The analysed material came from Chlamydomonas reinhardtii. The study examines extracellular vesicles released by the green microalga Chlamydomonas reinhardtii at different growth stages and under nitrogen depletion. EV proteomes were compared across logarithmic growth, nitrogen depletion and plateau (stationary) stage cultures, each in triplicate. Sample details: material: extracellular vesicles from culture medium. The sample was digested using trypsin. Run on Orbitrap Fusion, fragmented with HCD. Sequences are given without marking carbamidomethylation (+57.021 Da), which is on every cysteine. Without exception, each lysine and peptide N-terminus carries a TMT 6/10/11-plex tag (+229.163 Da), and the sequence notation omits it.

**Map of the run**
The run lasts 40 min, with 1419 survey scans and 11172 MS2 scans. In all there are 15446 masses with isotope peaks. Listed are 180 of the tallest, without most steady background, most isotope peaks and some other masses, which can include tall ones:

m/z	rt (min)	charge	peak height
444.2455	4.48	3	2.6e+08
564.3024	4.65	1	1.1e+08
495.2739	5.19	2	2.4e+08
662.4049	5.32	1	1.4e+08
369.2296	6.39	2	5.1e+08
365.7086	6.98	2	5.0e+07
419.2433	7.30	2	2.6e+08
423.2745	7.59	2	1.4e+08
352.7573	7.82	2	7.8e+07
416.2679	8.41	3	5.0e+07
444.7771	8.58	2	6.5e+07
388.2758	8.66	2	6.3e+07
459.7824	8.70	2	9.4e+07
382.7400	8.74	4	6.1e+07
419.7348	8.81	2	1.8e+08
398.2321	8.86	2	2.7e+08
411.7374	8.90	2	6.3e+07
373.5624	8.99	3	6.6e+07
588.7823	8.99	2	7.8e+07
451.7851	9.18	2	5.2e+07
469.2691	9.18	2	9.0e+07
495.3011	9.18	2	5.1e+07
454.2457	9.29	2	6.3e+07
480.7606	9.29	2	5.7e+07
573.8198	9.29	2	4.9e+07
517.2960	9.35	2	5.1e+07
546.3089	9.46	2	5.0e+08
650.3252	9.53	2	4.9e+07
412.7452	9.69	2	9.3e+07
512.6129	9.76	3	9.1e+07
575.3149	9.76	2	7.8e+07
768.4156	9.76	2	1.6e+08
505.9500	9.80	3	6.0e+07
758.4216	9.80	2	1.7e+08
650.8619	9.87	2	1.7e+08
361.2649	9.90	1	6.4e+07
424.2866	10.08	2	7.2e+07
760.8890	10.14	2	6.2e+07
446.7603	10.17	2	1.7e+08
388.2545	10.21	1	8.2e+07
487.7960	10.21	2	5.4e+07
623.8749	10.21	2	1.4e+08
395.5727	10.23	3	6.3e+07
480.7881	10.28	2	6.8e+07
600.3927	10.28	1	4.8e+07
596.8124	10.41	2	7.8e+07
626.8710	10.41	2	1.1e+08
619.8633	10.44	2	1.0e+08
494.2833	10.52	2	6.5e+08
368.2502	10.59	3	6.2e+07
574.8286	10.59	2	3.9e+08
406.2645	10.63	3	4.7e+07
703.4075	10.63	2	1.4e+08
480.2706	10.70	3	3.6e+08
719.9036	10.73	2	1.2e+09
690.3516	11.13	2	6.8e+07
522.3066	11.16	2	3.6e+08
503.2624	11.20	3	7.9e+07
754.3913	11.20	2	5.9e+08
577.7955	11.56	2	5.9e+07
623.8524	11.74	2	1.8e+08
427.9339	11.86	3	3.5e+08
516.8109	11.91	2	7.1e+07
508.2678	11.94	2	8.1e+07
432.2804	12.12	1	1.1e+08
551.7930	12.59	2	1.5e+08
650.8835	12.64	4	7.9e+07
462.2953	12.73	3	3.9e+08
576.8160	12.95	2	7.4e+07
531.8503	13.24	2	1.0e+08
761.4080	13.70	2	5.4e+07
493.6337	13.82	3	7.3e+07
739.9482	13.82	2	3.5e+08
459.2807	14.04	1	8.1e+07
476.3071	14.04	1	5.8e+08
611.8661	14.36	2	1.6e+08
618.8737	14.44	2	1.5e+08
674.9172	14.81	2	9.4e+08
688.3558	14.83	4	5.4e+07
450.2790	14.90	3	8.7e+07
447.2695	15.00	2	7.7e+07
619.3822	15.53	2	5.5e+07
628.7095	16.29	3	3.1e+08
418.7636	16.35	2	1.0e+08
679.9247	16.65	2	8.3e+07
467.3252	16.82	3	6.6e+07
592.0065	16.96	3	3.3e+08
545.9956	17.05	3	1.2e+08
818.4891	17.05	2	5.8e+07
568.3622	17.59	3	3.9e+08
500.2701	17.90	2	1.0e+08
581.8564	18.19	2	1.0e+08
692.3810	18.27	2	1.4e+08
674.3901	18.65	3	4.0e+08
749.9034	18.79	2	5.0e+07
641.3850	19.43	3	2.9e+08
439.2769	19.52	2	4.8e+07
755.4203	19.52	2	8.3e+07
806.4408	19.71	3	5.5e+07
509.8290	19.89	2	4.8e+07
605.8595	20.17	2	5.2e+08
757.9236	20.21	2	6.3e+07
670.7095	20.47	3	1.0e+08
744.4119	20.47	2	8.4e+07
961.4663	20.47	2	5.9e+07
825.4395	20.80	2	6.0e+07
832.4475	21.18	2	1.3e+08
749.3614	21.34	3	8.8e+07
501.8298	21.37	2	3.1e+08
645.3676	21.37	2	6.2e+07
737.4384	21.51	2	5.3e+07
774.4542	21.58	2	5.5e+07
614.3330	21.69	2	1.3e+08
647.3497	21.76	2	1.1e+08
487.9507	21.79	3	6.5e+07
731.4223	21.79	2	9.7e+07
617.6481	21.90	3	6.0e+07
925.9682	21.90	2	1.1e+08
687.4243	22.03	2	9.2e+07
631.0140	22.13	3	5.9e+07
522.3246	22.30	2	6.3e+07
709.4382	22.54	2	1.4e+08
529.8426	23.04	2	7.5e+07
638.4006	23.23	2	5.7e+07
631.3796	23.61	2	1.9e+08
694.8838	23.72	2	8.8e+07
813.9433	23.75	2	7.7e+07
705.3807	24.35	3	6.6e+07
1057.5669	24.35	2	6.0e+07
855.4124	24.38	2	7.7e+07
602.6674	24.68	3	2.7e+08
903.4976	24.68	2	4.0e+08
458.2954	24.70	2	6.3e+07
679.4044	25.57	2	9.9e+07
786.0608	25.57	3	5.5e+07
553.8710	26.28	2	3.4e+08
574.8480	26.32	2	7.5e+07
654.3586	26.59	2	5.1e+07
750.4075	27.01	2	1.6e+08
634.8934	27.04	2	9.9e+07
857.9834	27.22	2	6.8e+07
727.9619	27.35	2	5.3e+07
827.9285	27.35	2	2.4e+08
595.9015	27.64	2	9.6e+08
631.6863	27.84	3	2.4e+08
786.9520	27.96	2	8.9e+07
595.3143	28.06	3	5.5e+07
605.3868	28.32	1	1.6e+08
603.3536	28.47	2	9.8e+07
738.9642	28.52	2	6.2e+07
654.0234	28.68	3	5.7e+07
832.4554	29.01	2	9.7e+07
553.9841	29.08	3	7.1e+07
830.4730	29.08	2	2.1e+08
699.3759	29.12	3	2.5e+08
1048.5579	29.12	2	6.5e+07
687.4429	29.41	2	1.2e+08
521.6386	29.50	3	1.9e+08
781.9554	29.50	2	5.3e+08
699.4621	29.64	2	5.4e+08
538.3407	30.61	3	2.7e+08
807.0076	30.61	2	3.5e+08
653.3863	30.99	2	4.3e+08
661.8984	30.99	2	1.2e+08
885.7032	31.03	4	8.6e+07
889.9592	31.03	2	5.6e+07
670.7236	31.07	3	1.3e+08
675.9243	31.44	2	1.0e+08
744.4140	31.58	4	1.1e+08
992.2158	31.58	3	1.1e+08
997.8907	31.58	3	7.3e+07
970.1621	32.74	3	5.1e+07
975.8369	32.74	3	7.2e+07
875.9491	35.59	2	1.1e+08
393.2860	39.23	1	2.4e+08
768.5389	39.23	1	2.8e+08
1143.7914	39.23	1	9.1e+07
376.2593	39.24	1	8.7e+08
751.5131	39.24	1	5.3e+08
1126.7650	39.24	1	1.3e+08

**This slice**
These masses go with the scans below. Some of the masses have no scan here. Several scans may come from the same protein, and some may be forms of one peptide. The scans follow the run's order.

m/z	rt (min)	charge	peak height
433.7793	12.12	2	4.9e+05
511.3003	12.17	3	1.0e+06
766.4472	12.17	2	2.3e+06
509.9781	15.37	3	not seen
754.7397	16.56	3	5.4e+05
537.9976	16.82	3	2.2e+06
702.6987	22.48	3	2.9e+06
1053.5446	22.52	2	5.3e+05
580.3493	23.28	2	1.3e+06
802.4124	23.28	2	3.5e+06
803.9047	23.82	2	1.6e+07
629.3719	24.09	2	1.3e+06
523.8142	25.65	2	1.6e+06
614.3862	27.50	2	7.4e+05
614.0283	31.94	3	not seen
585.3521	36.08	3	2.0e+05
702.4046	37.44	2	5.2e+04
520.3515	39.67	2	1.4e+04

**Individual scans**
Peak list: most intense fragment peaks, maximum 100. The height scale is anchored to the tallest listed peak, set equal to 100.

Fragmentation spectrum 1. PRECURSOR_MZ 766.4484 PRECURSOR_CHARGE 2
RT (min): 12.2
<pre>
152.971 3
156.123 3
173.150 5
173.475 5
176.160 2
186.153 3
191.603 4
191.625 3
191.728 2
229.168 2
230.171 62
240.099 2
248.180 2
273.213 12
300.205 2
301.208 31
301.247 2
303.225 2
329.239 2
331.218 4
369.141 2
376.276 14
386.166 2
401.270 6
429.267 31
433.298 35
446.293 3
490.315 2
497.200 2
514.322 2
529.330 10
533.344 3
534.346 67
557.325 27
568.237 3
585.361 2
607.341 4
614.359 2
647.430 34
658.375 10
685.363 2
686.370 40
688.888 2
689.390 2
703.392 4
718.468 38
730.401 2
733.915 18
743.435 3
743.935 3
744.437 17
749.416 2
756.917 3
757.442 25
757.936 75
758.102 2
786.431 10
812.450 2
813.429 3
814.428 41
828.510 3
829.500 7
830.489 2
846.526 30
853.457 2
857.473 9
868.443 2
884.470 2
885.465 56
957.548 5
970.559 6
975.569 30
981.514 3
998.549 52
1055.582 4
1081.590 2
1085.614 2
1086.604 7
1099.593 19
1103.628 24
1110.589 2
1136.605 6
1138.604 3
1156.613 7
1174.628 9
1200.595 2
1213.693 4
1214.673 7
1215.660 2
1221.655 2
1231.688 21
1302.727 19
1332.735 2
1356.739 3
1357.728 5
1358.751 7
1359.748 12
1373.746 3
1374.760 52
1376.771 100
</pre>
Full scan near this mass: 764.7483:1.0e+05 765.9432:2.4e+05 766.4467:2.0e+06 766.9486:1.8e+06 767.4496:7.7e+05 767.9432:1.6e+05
Ions assigned:
230.171,intact tag
273.213,a(1)
301.208,b(1)
376.276,y(1)
386.166,internal-QQE
401.270,a(2)
429.267,b(2)
433.298,y(2)
529.330,a(3)
534.346,y(3)
557.325,b(3)
607.341,y(9)-H2O^2
647.430,y(4)
658.375,a(4)
686.370,b(4)
718.468,y(5)
757.442,precursor-H2O^2
757.936,precursor-NH3^2
786.431,a(5)
814.428,b(5)
828.510,y(6)-H2O
829.500,y(6)-NH3
846.526,y(6)
857.473,a(6)
868.443,b(6)-NH3
885.465,b(6)
970.559,a(7)
975.569,y(7)
981.514,b(7)-NH3
998.549,b(7)
1081.590,b(8)-H2O
1085.614,y(8)-H2O
1086.604,y(8)-NH3
1099.593,b(8)
1103.628,y(8)
1138.604,b(9)-H2O
1156.613,b(9)
1231.688,y(9)
Top candidate: AQQEQAITGK (confidence 0.99)
Source protein: Uncharacterized protein (CHLRE_10g432450v5, A0A2K3D9Y6)

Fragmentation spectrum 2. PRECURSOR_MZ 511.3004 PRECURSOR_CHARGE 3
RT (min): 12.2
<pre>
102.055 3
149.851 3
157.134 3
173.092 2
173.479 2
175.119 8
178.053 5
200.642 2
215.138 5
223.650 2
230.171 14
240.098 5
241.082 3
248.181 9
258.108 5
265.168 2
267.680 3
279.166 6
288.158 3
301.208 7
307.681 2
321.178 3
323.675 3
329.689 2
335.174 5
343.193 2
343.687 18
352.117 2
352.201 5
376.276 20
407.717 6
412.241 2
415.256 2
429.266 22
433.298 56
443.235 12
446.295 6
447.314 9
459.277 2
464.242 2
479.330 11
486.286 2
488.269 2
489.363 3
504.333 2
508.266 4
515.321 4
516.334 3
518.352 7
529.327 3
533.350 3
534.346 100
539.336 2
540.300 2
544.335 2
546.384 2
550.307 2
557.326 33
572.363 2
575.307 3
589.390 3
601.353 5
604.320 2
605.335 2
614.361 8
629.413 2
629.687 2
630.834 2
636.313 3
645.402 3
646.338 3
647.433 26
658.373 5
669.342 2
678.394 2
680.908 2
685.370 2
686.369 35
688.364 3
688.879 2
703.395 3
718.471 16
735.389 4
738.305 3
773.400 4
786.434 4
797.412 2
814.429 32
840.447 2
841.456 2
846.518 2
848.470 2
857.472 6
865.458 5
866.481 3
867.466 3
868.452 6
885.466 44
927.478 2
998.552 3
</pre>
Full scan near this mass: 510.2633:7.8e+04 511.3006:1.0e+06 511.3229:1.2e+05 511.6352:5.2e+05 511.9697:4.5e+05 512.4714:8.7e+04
The same neutral mass as scan 1, at another charge and at about the same time. The peaks in common include scan 1's b(5), b(6), b(7), y(1), y(2), y(3), y(4) and y(5).
Ions assigned:
102.055,immonium E
215.138,internal-IT
230.171,intact tag
240.098,internal-QE-H2O
258.108,internal-QE
267.680,y(3)^2
301.208,b(1)
376.276,y(1)
412.241,b(2)-NH3
415.256,y(6)-NH3^2
429.266,b(2)
433.298,y(2)
516.334,y(3)-H2O
529.327,a(3)
534.346,y(3)
540.300,b(3)-NH3
557.326,b(3)
647.433,y(4)
658.373,a(4)
669.342,b(4)-NH3
686.369,b(4)
718.471,y(5)
786.434,a(5)
814.429,b(5)
857.472,a(6)
885.466,b(6)
998.552,b(7)
Top candidate: AQQEQAITGK (confidence 0.99)
Source protein: Uncharacterized protein (CHLRE_10g432450v5, A0A2K3D9Y6)

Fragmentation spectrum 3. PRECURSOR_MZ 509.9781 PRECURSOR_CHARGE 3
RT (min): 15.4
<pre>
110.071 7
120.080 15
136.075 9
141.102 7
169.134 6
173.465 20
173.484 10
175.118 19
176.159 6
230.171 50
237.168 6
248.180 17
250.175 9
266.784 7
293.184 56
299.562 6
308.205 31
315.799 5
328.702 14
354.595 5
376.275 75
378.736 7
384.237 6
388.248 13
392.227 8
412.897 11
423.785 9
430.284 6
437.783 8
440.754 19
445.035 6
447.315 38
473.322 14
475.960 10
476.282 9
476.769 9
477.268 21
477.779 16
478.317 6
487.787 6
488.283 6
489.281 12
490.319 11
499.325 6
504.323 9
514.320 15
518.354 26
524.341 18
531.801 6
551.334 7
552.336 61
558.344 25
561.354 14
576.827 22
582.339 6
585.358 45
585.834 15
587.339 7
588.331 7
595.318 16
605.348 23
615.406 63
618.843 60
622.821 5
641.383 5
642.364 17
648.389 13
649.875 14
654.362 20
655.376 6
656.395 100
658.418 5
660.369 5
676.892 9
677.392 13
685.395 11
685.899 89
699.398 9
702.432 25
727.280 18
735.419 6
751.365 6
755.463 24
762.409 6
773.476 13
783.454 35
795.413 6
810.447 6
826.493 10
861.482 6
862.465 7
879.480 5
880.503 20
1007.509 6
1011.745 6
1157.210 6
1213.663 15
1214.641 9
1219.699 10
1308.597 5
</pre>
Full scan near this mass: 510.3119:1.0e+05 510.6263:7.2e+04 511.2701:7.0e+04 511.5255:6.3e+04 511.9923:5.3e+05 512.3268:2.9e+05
Ions assigned:
230.171,intact tag
308.205,y(4)^2
376.275,y(1)
430.284,y(2)-NH3
447.315,y(2)
514.320,b(4)
518.354,y(3)
585.358,b(5)
615.406,y(4)
656.395,b(6)
702.432,y(5)
755.463,b(7)
773.476,y(6)
826.493,b(8)
Top candidate: AAAAAAVASPAAK (confidence 0.90)
Source protein: Tubby C-terminal domain-containing protein (CHLRE_12g520650v5, A8J5Y5)

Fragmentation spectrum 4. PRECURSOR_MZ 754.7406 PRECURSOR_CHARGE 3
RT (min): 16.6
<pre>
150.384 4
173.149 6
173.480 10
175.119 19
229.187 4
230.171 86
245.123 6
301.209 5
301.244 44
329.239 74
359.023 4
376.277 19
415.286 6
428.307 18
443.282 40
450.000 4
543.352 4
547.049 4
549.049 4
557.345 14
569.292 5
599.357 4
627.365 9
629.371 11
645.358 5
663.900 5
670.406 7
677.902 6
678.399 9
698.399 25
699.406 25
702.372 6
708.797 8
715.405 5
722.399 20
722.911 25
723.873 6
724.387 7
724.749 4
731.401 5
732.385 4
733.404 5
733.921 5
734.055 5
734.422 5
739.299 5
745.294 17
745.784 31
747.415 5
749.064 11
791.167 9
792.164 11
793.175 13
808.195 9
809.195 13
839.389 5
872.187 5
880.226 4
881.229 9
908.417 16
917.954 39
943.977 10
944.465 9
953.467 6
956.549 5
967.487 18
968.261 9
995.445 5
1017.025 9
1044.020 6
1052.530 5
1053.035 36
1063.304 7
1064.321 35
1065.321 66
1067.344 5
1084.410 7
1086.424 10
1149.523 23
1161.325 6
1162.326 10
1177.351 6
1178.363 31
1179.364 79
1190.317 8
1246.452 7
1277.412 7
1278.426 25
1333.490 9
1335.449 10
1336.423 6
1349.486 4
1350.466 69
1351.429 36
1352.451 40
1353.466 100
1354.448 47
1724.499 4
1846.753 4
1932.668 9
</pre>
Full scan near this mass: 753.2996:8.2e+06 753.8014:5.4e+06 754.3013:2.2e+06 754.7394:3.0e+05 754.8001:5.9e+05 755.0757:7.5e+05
Ions assigned:
230.171,intact tag
301.244,a(1)
329.239,b(1)
376.277,y(1)
428.307,b(2)
557.345,b(6)^2
677.902,b(9)^2
749.064,precursor-NH3^3
908.417,y(5)
917.954,y(12)^2
943.977,b(13)^2
967.487,y(13)^2
995.445,y(6)
1149.523,y(8)
Top candidate: VVPCAKPGSPCCDK (confidence 0.55); else something unlisted (confidence 0.45)
Source protein: Pherophorin domain-containing protein (CHLRE_09g388355v5, A0A2K3DDR2), if the peptide is right

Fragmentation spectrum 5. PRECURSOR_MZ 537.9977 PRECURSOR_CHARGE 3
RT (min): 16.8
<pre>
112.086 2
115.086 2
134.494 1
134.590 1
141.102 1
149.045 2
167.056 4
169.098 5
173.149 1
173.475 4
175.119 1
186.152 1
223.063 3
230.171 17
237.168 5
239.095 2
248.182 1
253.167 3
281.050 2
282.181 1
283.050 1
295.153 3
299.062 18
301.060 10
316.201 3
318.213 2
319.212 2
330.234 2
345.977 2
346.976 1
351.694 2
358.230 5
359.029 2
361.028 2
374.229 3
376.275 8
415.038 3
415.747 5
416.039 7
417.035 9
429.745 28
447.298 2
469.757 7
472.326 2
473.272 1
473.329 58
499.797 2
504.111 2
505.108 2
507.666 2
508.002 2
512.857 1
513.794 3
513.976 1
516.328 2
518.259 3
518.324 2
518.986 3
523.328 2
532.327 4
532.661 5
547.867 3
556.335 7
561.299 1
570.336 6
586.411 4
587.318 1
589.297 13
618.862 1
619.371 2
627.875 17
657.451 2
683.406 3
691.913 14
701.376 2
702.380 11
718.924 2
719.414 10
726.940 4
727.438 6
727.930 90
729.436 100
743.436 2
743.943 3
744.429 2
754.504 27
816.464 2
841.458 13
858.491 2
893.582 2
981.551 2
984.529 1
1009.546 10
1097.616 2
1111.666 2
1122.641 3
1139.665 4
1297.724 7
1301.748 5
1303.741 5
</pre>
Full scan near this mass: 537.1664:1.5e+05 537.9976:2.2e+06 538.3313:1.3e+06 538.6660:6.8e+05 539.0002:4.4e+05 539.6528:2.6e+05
Ions assigned:
112.086,immonium R-NH3
230.171,intact tag
237.168,y(2)^2
282.181,internal-PAI
330.234,a(1)
358.230,b(1)
376.275,y(1)
429.745,b(5)^2
447.298,y(6)-NH3^2
469.757,b(6)-NH3^2
473.329,y(2)
513.794,b(7)^2
518.259,b(2)
532.327,precursor-NH3^3
532.661,precursor-NH3^3 13C
547.867,y(8)^2
561.299,a(3)
570.336,b(8)^2
586.411,y(3)
589.297,b(3)
618.862,b(9)^2
619.371,y(9)-NH3^2
627.875,y(9)^2
657.451,y(4)
702.380,b(4)
754.504,y(5)
841.458,b(5)-NH3
858.491,b(5)
893.582,y(6)-NH3
1009.546,b(7)-NH3
1111.666,a(8)
1122.641,b(8)-NH3
1139.665,b(8)
Top candidate: QCAIRPAIPK (confidence 0.99)
Source protein: Putative copper assimilation accessory protein (CTR3, A8IAT7)

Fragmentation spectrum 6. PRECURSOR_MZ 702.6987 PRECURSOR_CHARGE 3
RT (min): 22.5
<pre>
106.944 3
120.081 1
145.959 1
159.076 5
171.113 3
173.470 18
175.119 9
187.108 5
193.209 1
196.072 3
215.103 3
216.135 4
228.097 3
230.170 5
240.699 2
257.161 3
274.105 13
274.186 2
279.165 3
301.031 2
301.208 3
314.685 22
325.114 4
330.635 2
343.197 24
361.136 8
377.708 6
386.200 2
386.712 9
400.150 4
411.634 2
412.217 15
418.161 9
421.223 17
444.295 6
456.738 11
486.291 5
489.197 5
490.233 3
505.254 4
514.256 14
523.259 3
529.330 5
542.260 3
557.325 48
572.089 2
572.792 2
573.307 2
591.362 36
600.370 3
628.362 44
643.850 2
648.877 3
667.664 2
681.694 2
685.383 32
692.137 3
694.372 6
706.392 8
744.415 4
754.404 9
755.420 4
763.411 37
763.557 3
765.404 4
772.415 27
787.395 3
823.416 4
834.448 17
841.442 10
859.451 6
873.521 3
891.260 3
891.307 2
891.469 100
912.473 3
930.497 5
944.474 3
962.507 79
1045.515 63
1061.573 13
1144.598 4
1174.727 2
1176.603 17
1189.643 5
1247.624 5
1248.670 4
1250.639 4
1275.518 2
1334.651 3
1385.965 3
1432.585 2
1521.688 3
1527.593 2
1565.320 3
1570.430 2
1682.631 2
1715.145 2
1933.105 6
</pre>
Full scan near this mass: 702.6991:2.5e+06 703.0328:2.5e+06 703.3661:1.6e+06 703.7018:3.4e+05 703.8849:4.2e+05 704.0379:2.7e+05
Ions assigned:
120.081,immonium F
159.076,internal-SA
171.113,internal-VA
175.119,y(1)
187.108,internal-DV-CO
215.103,internal-DV
230.170,intact tag
257.161,y(2)-NH3
274.105,internal-SAD
274.186,y(2)
301.208,b(1)
361.136,internal-SSAD
444.295,y(4)
486.291,b(4)
529.330,a(5)
557.325,b(5)
591.362,y(5)
600.370,a(6)
628.362,b(6)
685.383,b(7)
706.392,y(6)
754.404,b(8)-H2O
763.411,y(7)
772.415,b(8)
834.448,y(8)
841.442,b(9)-H2O
859.451,b(9)
891.469,y(9)
912.473,b(10)-H2O
930.497,b(10)
962.507,y(10)
1045.515,b(11)
1061.573,y(11)
1176.603,y(12)
1247.624,y(13)
Top candidate: AAGGAAGSSADVAGAGDFGLVR (confidence 0.99)
Source protein: Uncharacterized protein (CHLRE_10g432450v5, A0A2K3D9Y6)

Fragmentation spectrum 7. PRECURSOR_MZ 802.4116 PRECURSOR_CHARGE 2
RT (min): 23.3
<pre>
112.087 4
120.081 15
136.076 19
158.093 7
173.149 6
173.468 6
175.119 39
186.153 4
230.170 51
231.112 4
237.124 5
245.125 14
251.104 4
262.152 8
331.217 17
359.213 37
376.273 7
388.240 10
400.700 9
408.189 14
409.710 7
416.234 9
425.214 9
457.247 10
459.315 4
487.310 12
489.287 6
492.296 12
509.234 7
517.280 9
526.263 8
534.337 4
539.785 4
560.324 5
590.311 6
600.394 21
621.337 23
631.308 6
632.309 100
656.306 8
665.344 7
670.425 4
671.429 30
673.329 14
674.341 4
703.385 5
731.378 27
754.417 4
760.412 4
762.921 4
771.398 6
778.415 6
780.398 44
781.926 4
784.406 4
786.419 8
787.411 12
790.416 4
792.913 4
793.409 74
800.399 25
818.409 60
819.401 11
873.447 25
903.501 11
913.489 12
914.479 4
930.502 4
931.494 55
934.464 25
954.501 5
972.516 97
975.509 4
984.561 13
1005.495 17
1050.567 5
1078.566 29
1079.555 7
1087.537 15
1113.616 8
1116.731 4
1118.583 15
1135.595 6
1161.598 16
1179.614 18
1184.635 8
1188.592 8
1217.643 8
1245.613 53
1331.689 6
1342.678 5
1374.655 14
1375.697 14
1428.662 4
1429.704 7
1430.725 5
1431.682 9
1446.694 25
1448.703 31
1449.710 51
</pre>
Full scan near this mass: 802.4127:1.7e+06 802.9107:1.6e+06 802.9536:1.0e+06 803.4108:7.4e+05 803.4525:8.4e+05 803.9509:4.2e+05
Ions assigned:
112.087,immonium R-NH3
120.081,immonium F
136.076,immonium Y
158.093,y(1)-NH3
175.119,y(1)
230.170,intact tag
245.125,y(2)-NH3
251.104,internal-YS
262.152,y(2)
331.217,a(1)
359.213,b(1)
388.240,a(2)
408.189,y(3)-NH3
416.234,b(2)
425.214,y(3)
489.287,a(3)
509.234,y(4)-NH3
517.280,b(3)
526.263,y(4)
632.309,b(4)
656.306,y(5)-NH3
673.329,y(5)
703.385,a(5)
731.378,b(5)
786.419,y(6)
790.416,a(6)
793.409,precursor-H2O^2
800.399,b(6)-H2O
818.409,b(6)
873.447,y(7)
903.501,a(7)
913.489,b(7)-H2O
931.494,b(7)
954.501,y(8)-H2O
972.516,y(8)
1050.567,a(8)
1078.566,b(8)
1087.537,y(9)
1161.598,b(9)-H2O
1179.614,b(9)
1188.592,y(10)
1245.613,y(11)
1342.678,b(10)
1429.704,b(11)
Top candidate: EGTDVSIFTYSR (confidence 0.99)
Source protein: pyruvate dehydrogenase (acetyl-transferring) (CHLRE_03g194200v5, A0A2K3DYL5)

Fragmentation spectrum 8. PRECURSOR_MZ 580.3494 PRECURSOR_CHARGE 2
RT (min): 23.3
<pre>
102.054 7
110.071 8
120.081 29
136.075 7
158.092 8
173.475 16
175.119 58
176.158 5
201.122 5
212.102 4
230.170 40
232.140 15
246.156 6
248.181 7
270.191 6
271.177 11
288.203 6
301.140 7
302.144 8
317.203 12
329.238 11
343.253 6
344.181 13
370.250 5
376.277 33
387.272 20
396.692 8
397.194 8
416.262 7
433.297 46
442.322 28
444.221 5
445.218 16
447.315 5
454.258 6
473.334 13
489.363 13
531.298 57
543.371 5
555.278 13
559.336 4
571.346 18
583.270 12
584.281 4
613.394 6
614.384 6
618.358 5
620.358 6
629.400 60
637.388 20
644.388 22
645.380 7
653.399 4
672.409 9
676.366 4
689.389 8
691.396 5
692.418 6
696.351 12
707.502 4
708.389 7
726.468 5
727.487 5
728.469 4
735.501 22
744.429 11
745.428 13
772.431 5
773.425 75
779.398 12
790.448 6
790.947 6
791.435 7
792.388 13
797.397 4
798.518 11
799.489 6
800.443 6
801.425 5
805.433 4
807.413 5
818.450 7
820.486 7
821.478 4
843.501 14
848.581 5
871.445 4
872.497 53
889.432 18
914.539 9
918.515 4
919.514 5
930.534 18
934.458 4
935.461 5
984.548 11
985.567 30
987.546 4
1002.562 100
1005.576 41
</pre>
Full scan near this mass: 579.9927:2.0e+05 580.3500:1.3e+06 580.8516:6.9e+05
Ions assigned:
102.054,immonium E
158.092,y(1)-NH3
175.119,y(1)
230.170,intact tag
270.191,y(2)-H2O
271.177,y(2)-NH3
288.203,y(2)
317.203,b(1)
370.250,y(3)-NH3
387.272,y(3)
531.298,b(3)
571.346,precursor-H2O^2
629.400,y(5)
644.388,b(4)
744.429,y(6)
745.428,a(5)
773.425,b(5)
843.501,y(7)
872.497,b(6)
985.567,b(7)
Top candidate: SVDLEVLR (confidence 0.99)
Source protein: DUF7906 domain-containing protein (CHLRE_02g081650v5, A0A2K3E0N2)

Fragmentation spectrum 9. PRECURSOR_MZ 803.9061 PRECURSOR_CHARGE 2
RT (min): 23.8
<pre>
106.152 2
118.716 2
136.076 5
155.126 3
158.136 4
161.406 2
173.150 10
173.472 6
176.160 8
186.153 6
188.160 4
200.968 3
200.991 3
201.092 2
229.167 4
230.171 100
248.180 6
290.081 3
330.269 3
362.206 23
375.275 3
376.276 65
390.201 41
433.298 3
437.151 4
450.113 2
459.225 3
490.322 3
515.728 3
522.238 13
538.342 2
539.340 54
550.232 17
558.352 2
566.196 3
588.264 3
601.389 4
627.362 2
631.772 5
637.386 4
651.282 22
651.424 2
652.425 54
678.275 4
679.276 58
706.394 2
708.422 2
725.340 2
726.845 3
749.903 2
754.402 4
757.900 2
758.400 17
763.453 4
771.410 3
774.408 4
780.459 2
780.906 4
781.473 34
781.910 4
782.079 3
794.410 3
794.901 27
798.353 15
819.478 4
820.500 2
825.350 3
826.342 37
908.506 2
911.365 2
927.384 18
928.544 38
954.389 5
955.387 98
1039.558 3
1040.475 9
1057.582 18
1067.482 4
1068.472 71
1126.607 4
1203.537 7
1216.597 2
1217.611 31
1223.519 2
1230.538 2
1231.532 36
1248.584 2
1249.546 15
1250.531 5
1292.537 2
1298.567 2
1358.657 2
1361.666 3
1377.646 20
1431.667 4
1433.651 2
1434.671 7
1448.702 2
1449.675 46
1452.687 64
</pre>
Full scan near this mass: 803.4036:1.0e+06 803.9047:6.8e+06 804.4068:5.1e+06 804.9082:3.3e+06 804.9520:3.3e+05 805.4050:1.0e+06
Ions assigned:
136.076,immonium Y
230.171,intact tag
290.081,internal-CE
362.206,a(1)
376.276,y(1)
390.201,b(1)
437.151,internal-CEF
522.238,a(2)
539.340,y(2)
550.232,b(2)
566.196,internal-CEFE
651.282,a(3)
652.425,y(3)
679.276,b(3)
763.453,y(4)-H2O
781.473,y(4)
794.901,precursor-H2O^2
798.353,a(4)
826.342,b(4)
928.544,y(5)
955.387,b(5)
1040.475,a(6)
1057.582,y(6)
1068.472,b(6)
1203.537,a(7)
1217.611,y(7)
1231.532,b(7)
Top candidate: CCEFELYK (confidence 0.99)
Source protein: Pherophorin domain-containing protein (CHLRE_11g481600v5, A8J788)

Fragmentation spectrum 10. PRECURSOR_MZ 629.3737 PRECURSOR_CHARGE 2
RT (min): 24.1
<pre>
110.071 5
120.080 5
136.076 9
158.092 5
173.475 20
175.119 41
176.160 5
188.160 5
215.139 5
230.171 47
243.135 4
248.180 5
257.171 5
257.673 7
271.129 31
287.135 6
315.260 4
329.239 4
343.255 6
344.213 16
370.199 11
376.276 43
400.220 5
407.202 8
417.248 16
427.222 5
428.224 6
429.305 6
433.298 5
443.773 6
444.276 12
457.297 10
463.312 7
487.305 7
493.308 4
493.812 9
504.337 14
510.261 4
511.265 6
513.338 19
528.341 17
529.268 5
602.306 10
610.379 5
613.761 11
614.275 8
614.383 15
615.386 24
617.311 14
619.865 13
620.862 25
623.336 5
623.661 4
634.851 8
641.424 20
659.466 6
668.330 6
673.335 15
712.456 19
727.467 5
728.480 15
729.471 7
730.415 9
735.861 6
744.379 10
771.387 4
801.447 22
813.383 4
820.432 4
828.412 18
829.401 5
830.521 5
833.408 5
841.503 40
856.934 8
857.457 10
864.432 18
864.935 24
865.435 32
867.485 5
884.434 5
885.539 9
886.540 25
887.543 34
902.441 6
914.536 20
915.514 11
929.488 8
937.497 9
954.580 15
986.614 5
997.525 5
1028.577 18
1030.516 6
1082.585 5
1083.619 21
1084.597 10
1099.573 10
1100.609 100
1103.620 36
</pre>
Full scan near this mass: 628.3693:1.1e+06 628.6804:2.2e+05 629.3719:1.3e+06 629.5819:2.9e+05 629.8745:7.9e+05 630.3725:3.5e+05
Ions assigned:
158.092,y(1)-NH3
175.119,y(1)
230.171,intact tag
287.135,y(2)-NH3
344.213,b(1)
400.220,y(3)-NH3
417.248,y(3)
429.305,a(2)
457.297,b(2)
528.341,b(3)
529.268,y(4)-NH3
620.862,precursor-NH3^2
641.424,b(4)
712.456,b(5)
730.415,y(6)
801.447,y(7)
841.503,b(6)
914.536,y(8)
954.580,b(7)
1083.619,b(8)
Top candidate: NLALAELER (confidence 0.99)
Source protein: DUF7906 domain-containing protein (CHLRE_02g081650v5, A0A2K3E0N2)

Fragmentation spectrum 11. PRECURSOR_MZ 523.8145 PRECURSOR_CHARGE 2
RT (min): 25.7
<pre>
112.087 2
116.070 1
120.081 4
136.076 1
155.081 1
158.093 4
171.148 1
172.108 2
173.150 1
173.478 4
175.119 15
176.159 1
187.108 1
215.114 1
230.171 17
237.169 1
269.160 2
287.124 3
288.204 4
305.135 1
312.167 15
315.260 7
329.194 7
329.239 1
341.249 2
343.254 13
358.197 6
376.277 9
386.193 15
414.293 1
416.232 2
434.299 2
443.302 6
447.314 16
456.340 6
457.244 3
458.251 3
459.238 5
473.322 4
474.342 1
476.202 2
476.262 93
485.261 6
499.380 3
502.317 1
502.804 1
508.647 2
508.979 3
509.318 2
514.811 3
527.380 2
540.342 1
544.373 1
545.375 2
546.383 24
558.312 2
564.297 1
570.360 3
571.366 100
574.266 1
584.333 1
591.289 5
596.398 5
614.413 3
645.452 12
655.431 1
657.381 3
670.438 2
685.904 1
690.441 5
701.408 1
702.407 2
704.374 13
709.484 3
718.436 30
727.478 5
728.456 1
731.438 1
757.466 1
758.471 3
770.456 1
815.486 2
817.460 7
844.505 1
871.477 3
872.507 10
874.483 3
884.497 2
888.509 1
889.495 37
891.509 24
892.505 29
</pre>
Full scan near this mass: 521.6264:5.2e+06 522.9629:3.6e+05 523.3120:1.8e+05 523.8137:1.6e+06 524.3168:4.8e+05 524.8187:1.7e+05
Ions assigned:
112.087,immonium R-NH3
120.081,immonium F
155.081,internal-PG
158.093,y(1)-NH3
175.119,y(1)
215.114,y(2)-NH3
230.171,intact tag
312.167,y(3)-NH3
315.260,a(1)
329.194,y(3)
343.254,b(1)
456.340,b(2)
458.251,y(4)-H2O
459.238,y(4)-NH3
476.262,y(4)
514.811,precursor-H2O^2
571.366,b(3)
574.266,y(5)-NH3
591.289,y(5)
690.441,a(4)
704.374,y(6)
718.436,b(4)
815.486,b(5)
872.507,b(6)
Top candidate: LLDFPGR (confidence 0.99)
Source protein: Uncharacterized protein (CHLRE_05g244350v5, A0A2K3DS89)

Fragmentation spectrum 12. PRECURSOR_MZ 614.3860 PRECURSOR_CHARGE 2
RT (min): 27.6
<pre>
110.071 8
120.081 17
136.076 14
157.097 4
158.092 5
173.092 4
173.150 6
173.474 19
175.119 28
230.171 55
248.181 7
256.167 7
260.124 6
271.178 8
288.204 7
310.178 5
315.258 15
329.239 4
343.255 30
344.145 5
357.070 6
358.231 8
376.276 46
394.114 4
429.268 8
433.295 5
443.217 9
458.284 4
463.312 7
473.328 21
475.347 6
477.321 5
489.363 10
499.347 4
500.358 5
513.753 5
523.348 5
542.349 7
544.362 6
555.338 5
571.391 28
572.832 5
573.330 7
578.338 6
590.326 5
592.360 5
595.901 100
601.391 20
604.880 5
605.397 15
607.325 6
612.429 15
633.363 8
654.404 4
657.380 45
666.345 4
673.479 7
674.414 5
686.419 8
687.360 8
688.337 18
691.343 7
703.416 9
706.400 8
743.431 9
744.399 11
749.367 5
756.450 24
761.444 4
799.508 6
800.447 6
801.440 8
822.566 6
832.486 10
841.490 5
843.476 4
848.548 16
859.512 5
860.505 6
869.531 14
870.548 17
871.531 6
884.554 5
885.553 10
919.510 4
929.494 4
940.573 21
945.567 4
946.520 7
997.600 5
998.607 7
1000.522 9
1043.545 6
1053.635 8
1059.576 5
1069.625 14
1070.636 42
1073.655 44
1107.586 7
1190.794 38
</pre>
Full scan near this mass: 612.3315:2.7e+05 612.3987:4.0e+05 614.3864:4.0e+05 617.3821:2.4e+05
Ions assigned:
158.092,y(1)-NH3
175.119,y(1)
230.171,intact tag
271.178,y(2)-NH3
288.204,y(2)
358.231,b(1)
429.268,b(2)
542.349,b(3)
571.391,y(5)
657.380,b(4)
686.419,y(6)
756.450,b(5)
799.508,y(7)
869.531,b(6)
870.548,y(8)
940.573,b(7)
1053.635,b(8)
Top candidate: QALDVLALR (confidence 0.99)
Source protein: tRNA ligase phosphodiesterase domain-containing protein (CHLRE_07g352800v5, A0A2K3DLH3)

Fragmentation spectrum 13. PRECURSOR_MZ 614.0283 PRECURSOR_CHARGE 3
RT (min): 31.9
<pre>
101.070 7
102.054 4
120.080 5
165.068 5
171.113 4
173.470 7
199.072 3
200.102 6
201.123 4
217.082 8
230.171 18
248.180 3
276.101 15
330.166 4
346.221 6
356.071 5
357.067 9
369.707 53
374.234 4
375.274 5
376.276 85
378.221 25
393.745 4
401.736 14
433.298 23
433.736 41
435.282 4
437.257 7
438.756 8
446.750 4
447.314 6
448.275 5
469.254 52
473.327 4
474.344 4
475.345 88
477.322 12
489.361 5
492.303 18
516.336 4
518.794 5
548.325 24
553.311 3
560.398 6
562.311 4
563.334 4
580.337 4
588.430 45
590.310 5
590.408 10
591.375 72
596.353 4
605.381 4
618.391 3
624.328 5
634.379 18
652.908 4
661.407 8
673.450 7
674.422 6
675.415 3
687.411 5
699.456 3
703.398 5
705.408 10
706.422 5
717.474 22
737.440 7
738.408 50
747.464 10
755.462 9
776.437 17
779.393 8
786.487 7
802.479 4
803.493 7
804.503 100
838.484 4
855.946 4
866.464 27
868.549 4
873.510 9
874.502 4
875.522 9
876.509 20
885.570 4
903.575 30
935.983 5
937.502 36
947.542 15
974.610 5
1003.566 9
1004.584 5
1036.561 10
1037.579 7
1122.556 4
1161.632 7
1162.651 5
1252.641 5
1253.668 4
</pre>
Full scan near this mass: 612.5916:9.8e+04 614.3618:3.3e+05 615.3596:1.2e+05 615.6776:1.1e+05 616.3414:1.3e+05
Ions assigned:
101.070,immonium Q
102.054,immonium E
171.113,internal-AV
199.072,internal-SE-H2O
200.102,internal-QA
217.082,internal-SE
230.171,intact tag
276.101,internal-M(+15.99)Q
330.166,internal-SEL
376.276,y(1)
393.745,y(5)-H2O^2
475.345,y(2)
492.303,b(2)
588.430,y(3)
591.375,b(3)
699.456,y(4)-H2O
717.474,y(4)
738.408,b(4)
786.487,y(5)-H2O
804.503,y(5)
866.464,b(5)
873.510,b(6)-CH4SO
885.570,y(6)-H2O
903.575,y(6)
937.502,b(6)
974.610,y(7)
1036.561,b(7)
1252.641,b(9)
Top candidate: YVVM(+15.99)QAVSELVK (confidence 0.99)
Source protein: pyruvate dehydrogenase (acetyl-transferring) (CHLRE_03g194200v5, A0A2K3DYL5)

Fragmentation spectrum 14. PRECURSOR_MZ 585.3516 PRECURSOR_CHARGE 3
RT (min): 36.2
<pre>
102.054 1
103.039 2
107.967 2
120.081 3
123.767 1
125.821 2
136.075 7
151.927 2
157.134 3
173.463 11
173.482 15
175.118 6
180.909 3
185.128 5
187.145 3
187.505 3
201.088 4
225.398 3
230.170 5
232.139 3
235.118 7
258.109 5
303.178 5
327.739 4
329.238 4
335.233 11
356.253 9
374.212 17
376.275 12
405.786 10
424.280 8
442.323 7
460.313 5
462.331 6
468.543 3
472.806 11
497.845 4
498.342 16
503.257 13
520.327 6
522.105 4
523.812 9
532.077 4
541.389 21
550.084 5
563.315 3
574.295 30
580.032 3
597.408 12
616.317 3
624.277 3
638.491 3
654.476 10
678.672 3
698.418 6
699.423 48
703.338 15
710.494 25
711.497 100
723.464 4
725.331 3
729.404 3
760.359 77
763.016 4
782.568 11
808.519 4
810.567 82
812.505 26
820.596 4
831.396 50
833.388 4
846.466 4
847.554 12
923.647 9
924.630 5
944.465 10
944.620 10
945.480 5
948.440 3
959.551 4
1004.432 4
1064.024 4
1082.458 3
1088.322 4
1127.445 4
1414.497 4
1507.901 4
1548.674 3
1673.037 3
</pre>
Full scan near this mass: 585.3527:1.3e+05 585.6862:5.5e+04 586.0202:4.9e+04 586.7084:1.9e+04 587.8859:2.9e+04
Ions assigned:
102.054,immonium E
157.134,internal-LA-CO
175.118,y(1)
185.128,internal-LA
201.088,internal-EA
230.170,intact tag
232.139,y(2)
258.109,internal-AGE
303.178,y(3)
329.238,b(1)
374.212,y(4)
442.323,b(2)
503.257,y(5)
541.389,b(3)
574.295,y(6)
654.476,b(4)
703.338,y(7)
711.497,b(5)
760.359,y(8)
782.568,a(6)
810.567,b(6)
831.396,y(9)
923.647,b(7)
Top candidate: VLVLGVLAGEAEAAGR (confidence 0.99)
Source protein: EF-hand domain-containing protein (CHLRE_04g217949v5, A0A2K3DTI7)

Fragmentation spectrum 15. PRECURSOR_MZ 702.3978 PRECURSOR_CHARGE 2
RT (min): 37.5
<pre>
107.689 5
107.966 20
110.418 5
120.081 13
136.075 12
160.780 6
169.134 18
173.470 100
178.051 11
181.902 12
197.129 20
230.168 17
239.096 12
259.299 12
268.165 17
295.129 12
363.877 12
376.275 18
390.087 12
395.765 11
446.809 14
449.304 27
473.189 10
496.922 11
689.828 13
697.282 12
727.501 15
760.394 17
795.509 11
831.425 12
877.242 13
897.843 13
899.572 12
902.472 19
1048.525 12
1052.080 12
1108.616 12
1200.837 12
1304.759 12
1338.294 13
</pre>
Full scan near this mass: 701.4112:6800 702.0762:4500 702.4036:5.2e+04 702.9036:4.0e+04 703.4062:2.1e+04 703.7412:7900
Ions assigned: none
Top candidate: not identified

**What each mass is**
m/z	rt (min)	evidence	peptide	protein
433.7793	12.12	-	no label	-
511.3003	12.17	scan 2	AQQEQAITGK	Uncharacterized protein (A0A2K3D9Y6)
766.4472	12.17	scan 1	AQQEQAITGK	Uncharacterized protein (A0A2K3D9Y6)
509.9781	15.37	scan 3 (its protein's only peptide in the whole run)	AAAAAAVASPAAK	Tubby C-terminal domain-containing protein (A8J5Y5) (rests on one peptide)
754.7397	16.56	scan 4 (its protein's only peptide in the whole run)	VVPCAKPGSPCCDK (uncertain)	Pherophorin domain-containing protein (A0A2K3DDR2), if the peptide is right (rests on one peptide)
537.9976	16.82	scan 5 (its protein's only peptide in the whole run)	QCAIRPAIPK	CTR3 (rests on one peptide)
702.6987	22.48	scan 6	AAGGAAGSSADVAGAGDFGLVR	Uncharacterized protein (A0A2K3D9Y6)
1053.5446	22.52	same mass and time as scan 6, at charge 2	AAGGAAGSSADVAGAGDFGLVR	Uncharacterized protein (A0A2K3D9Y6)
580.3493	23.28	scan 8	SVDLEVLR	DUF7906 domain-containing protein (A0A2K3E0N2)
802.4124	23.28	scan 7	EGTDVSIFTYSR	pyruvate dehydrogenase (acetyl-transferring) (A0A2K3DYL5)
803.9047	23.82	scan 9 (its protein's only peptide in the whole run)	CCEFELYK	Pherophorin domain-containing protein (A8J788) (rests on one peptide)
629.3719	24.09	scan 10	NLALAELER	DUF7906 domain-containing protein (A0A2K3E0N2)
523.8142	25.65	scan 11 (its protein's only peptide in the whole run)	LLDFPGR	Uncharacterized protein (A0A2K3DS89) (rests on one peptide)
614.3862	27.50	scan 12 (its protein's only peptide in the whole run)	QALDVLALR	tRNA ligase phosphodiesterase domain-containing protein (A0A2K3DLH3) (rests on one peptide)
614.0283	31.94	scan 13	YVVM(+15.99)QAVSELVK	pyruvate dehydrogenase (acetyl-transferring) (A0A2K3DYL5)
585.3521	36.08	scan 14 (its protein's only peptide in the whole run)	VLVLGVLAGEAEAAGR	EF-hand domain-containing protein (A0A2K3DTI7) (rests on one peptide)
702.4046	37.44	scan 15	no label	-
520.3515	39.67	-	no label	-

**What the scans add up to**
- Scans 1, 2 and 6: 2 peptides of Uncharacterized protein (CHLRE_10g432450v5, A0A2K3D9Y6). These scans cover residues 304-313 and 608-629 of its 1577 residues.
- Scans 7 and 13: 2 peptides of pyruvate dehydrogenase (acetyl-transferring) (CHLRE_03g194200v5, A0A2K3DYL5). These scans cover residues 239-250 and 253-264 of its 370 residues.
- Scans 8 and 10: 2 peptides of DUF7906 domain-containing protein (CHLRE_02g081650v5, A0A2K3E0N2). These scans cover residues 366-373 and 577-585 of its 721 residues.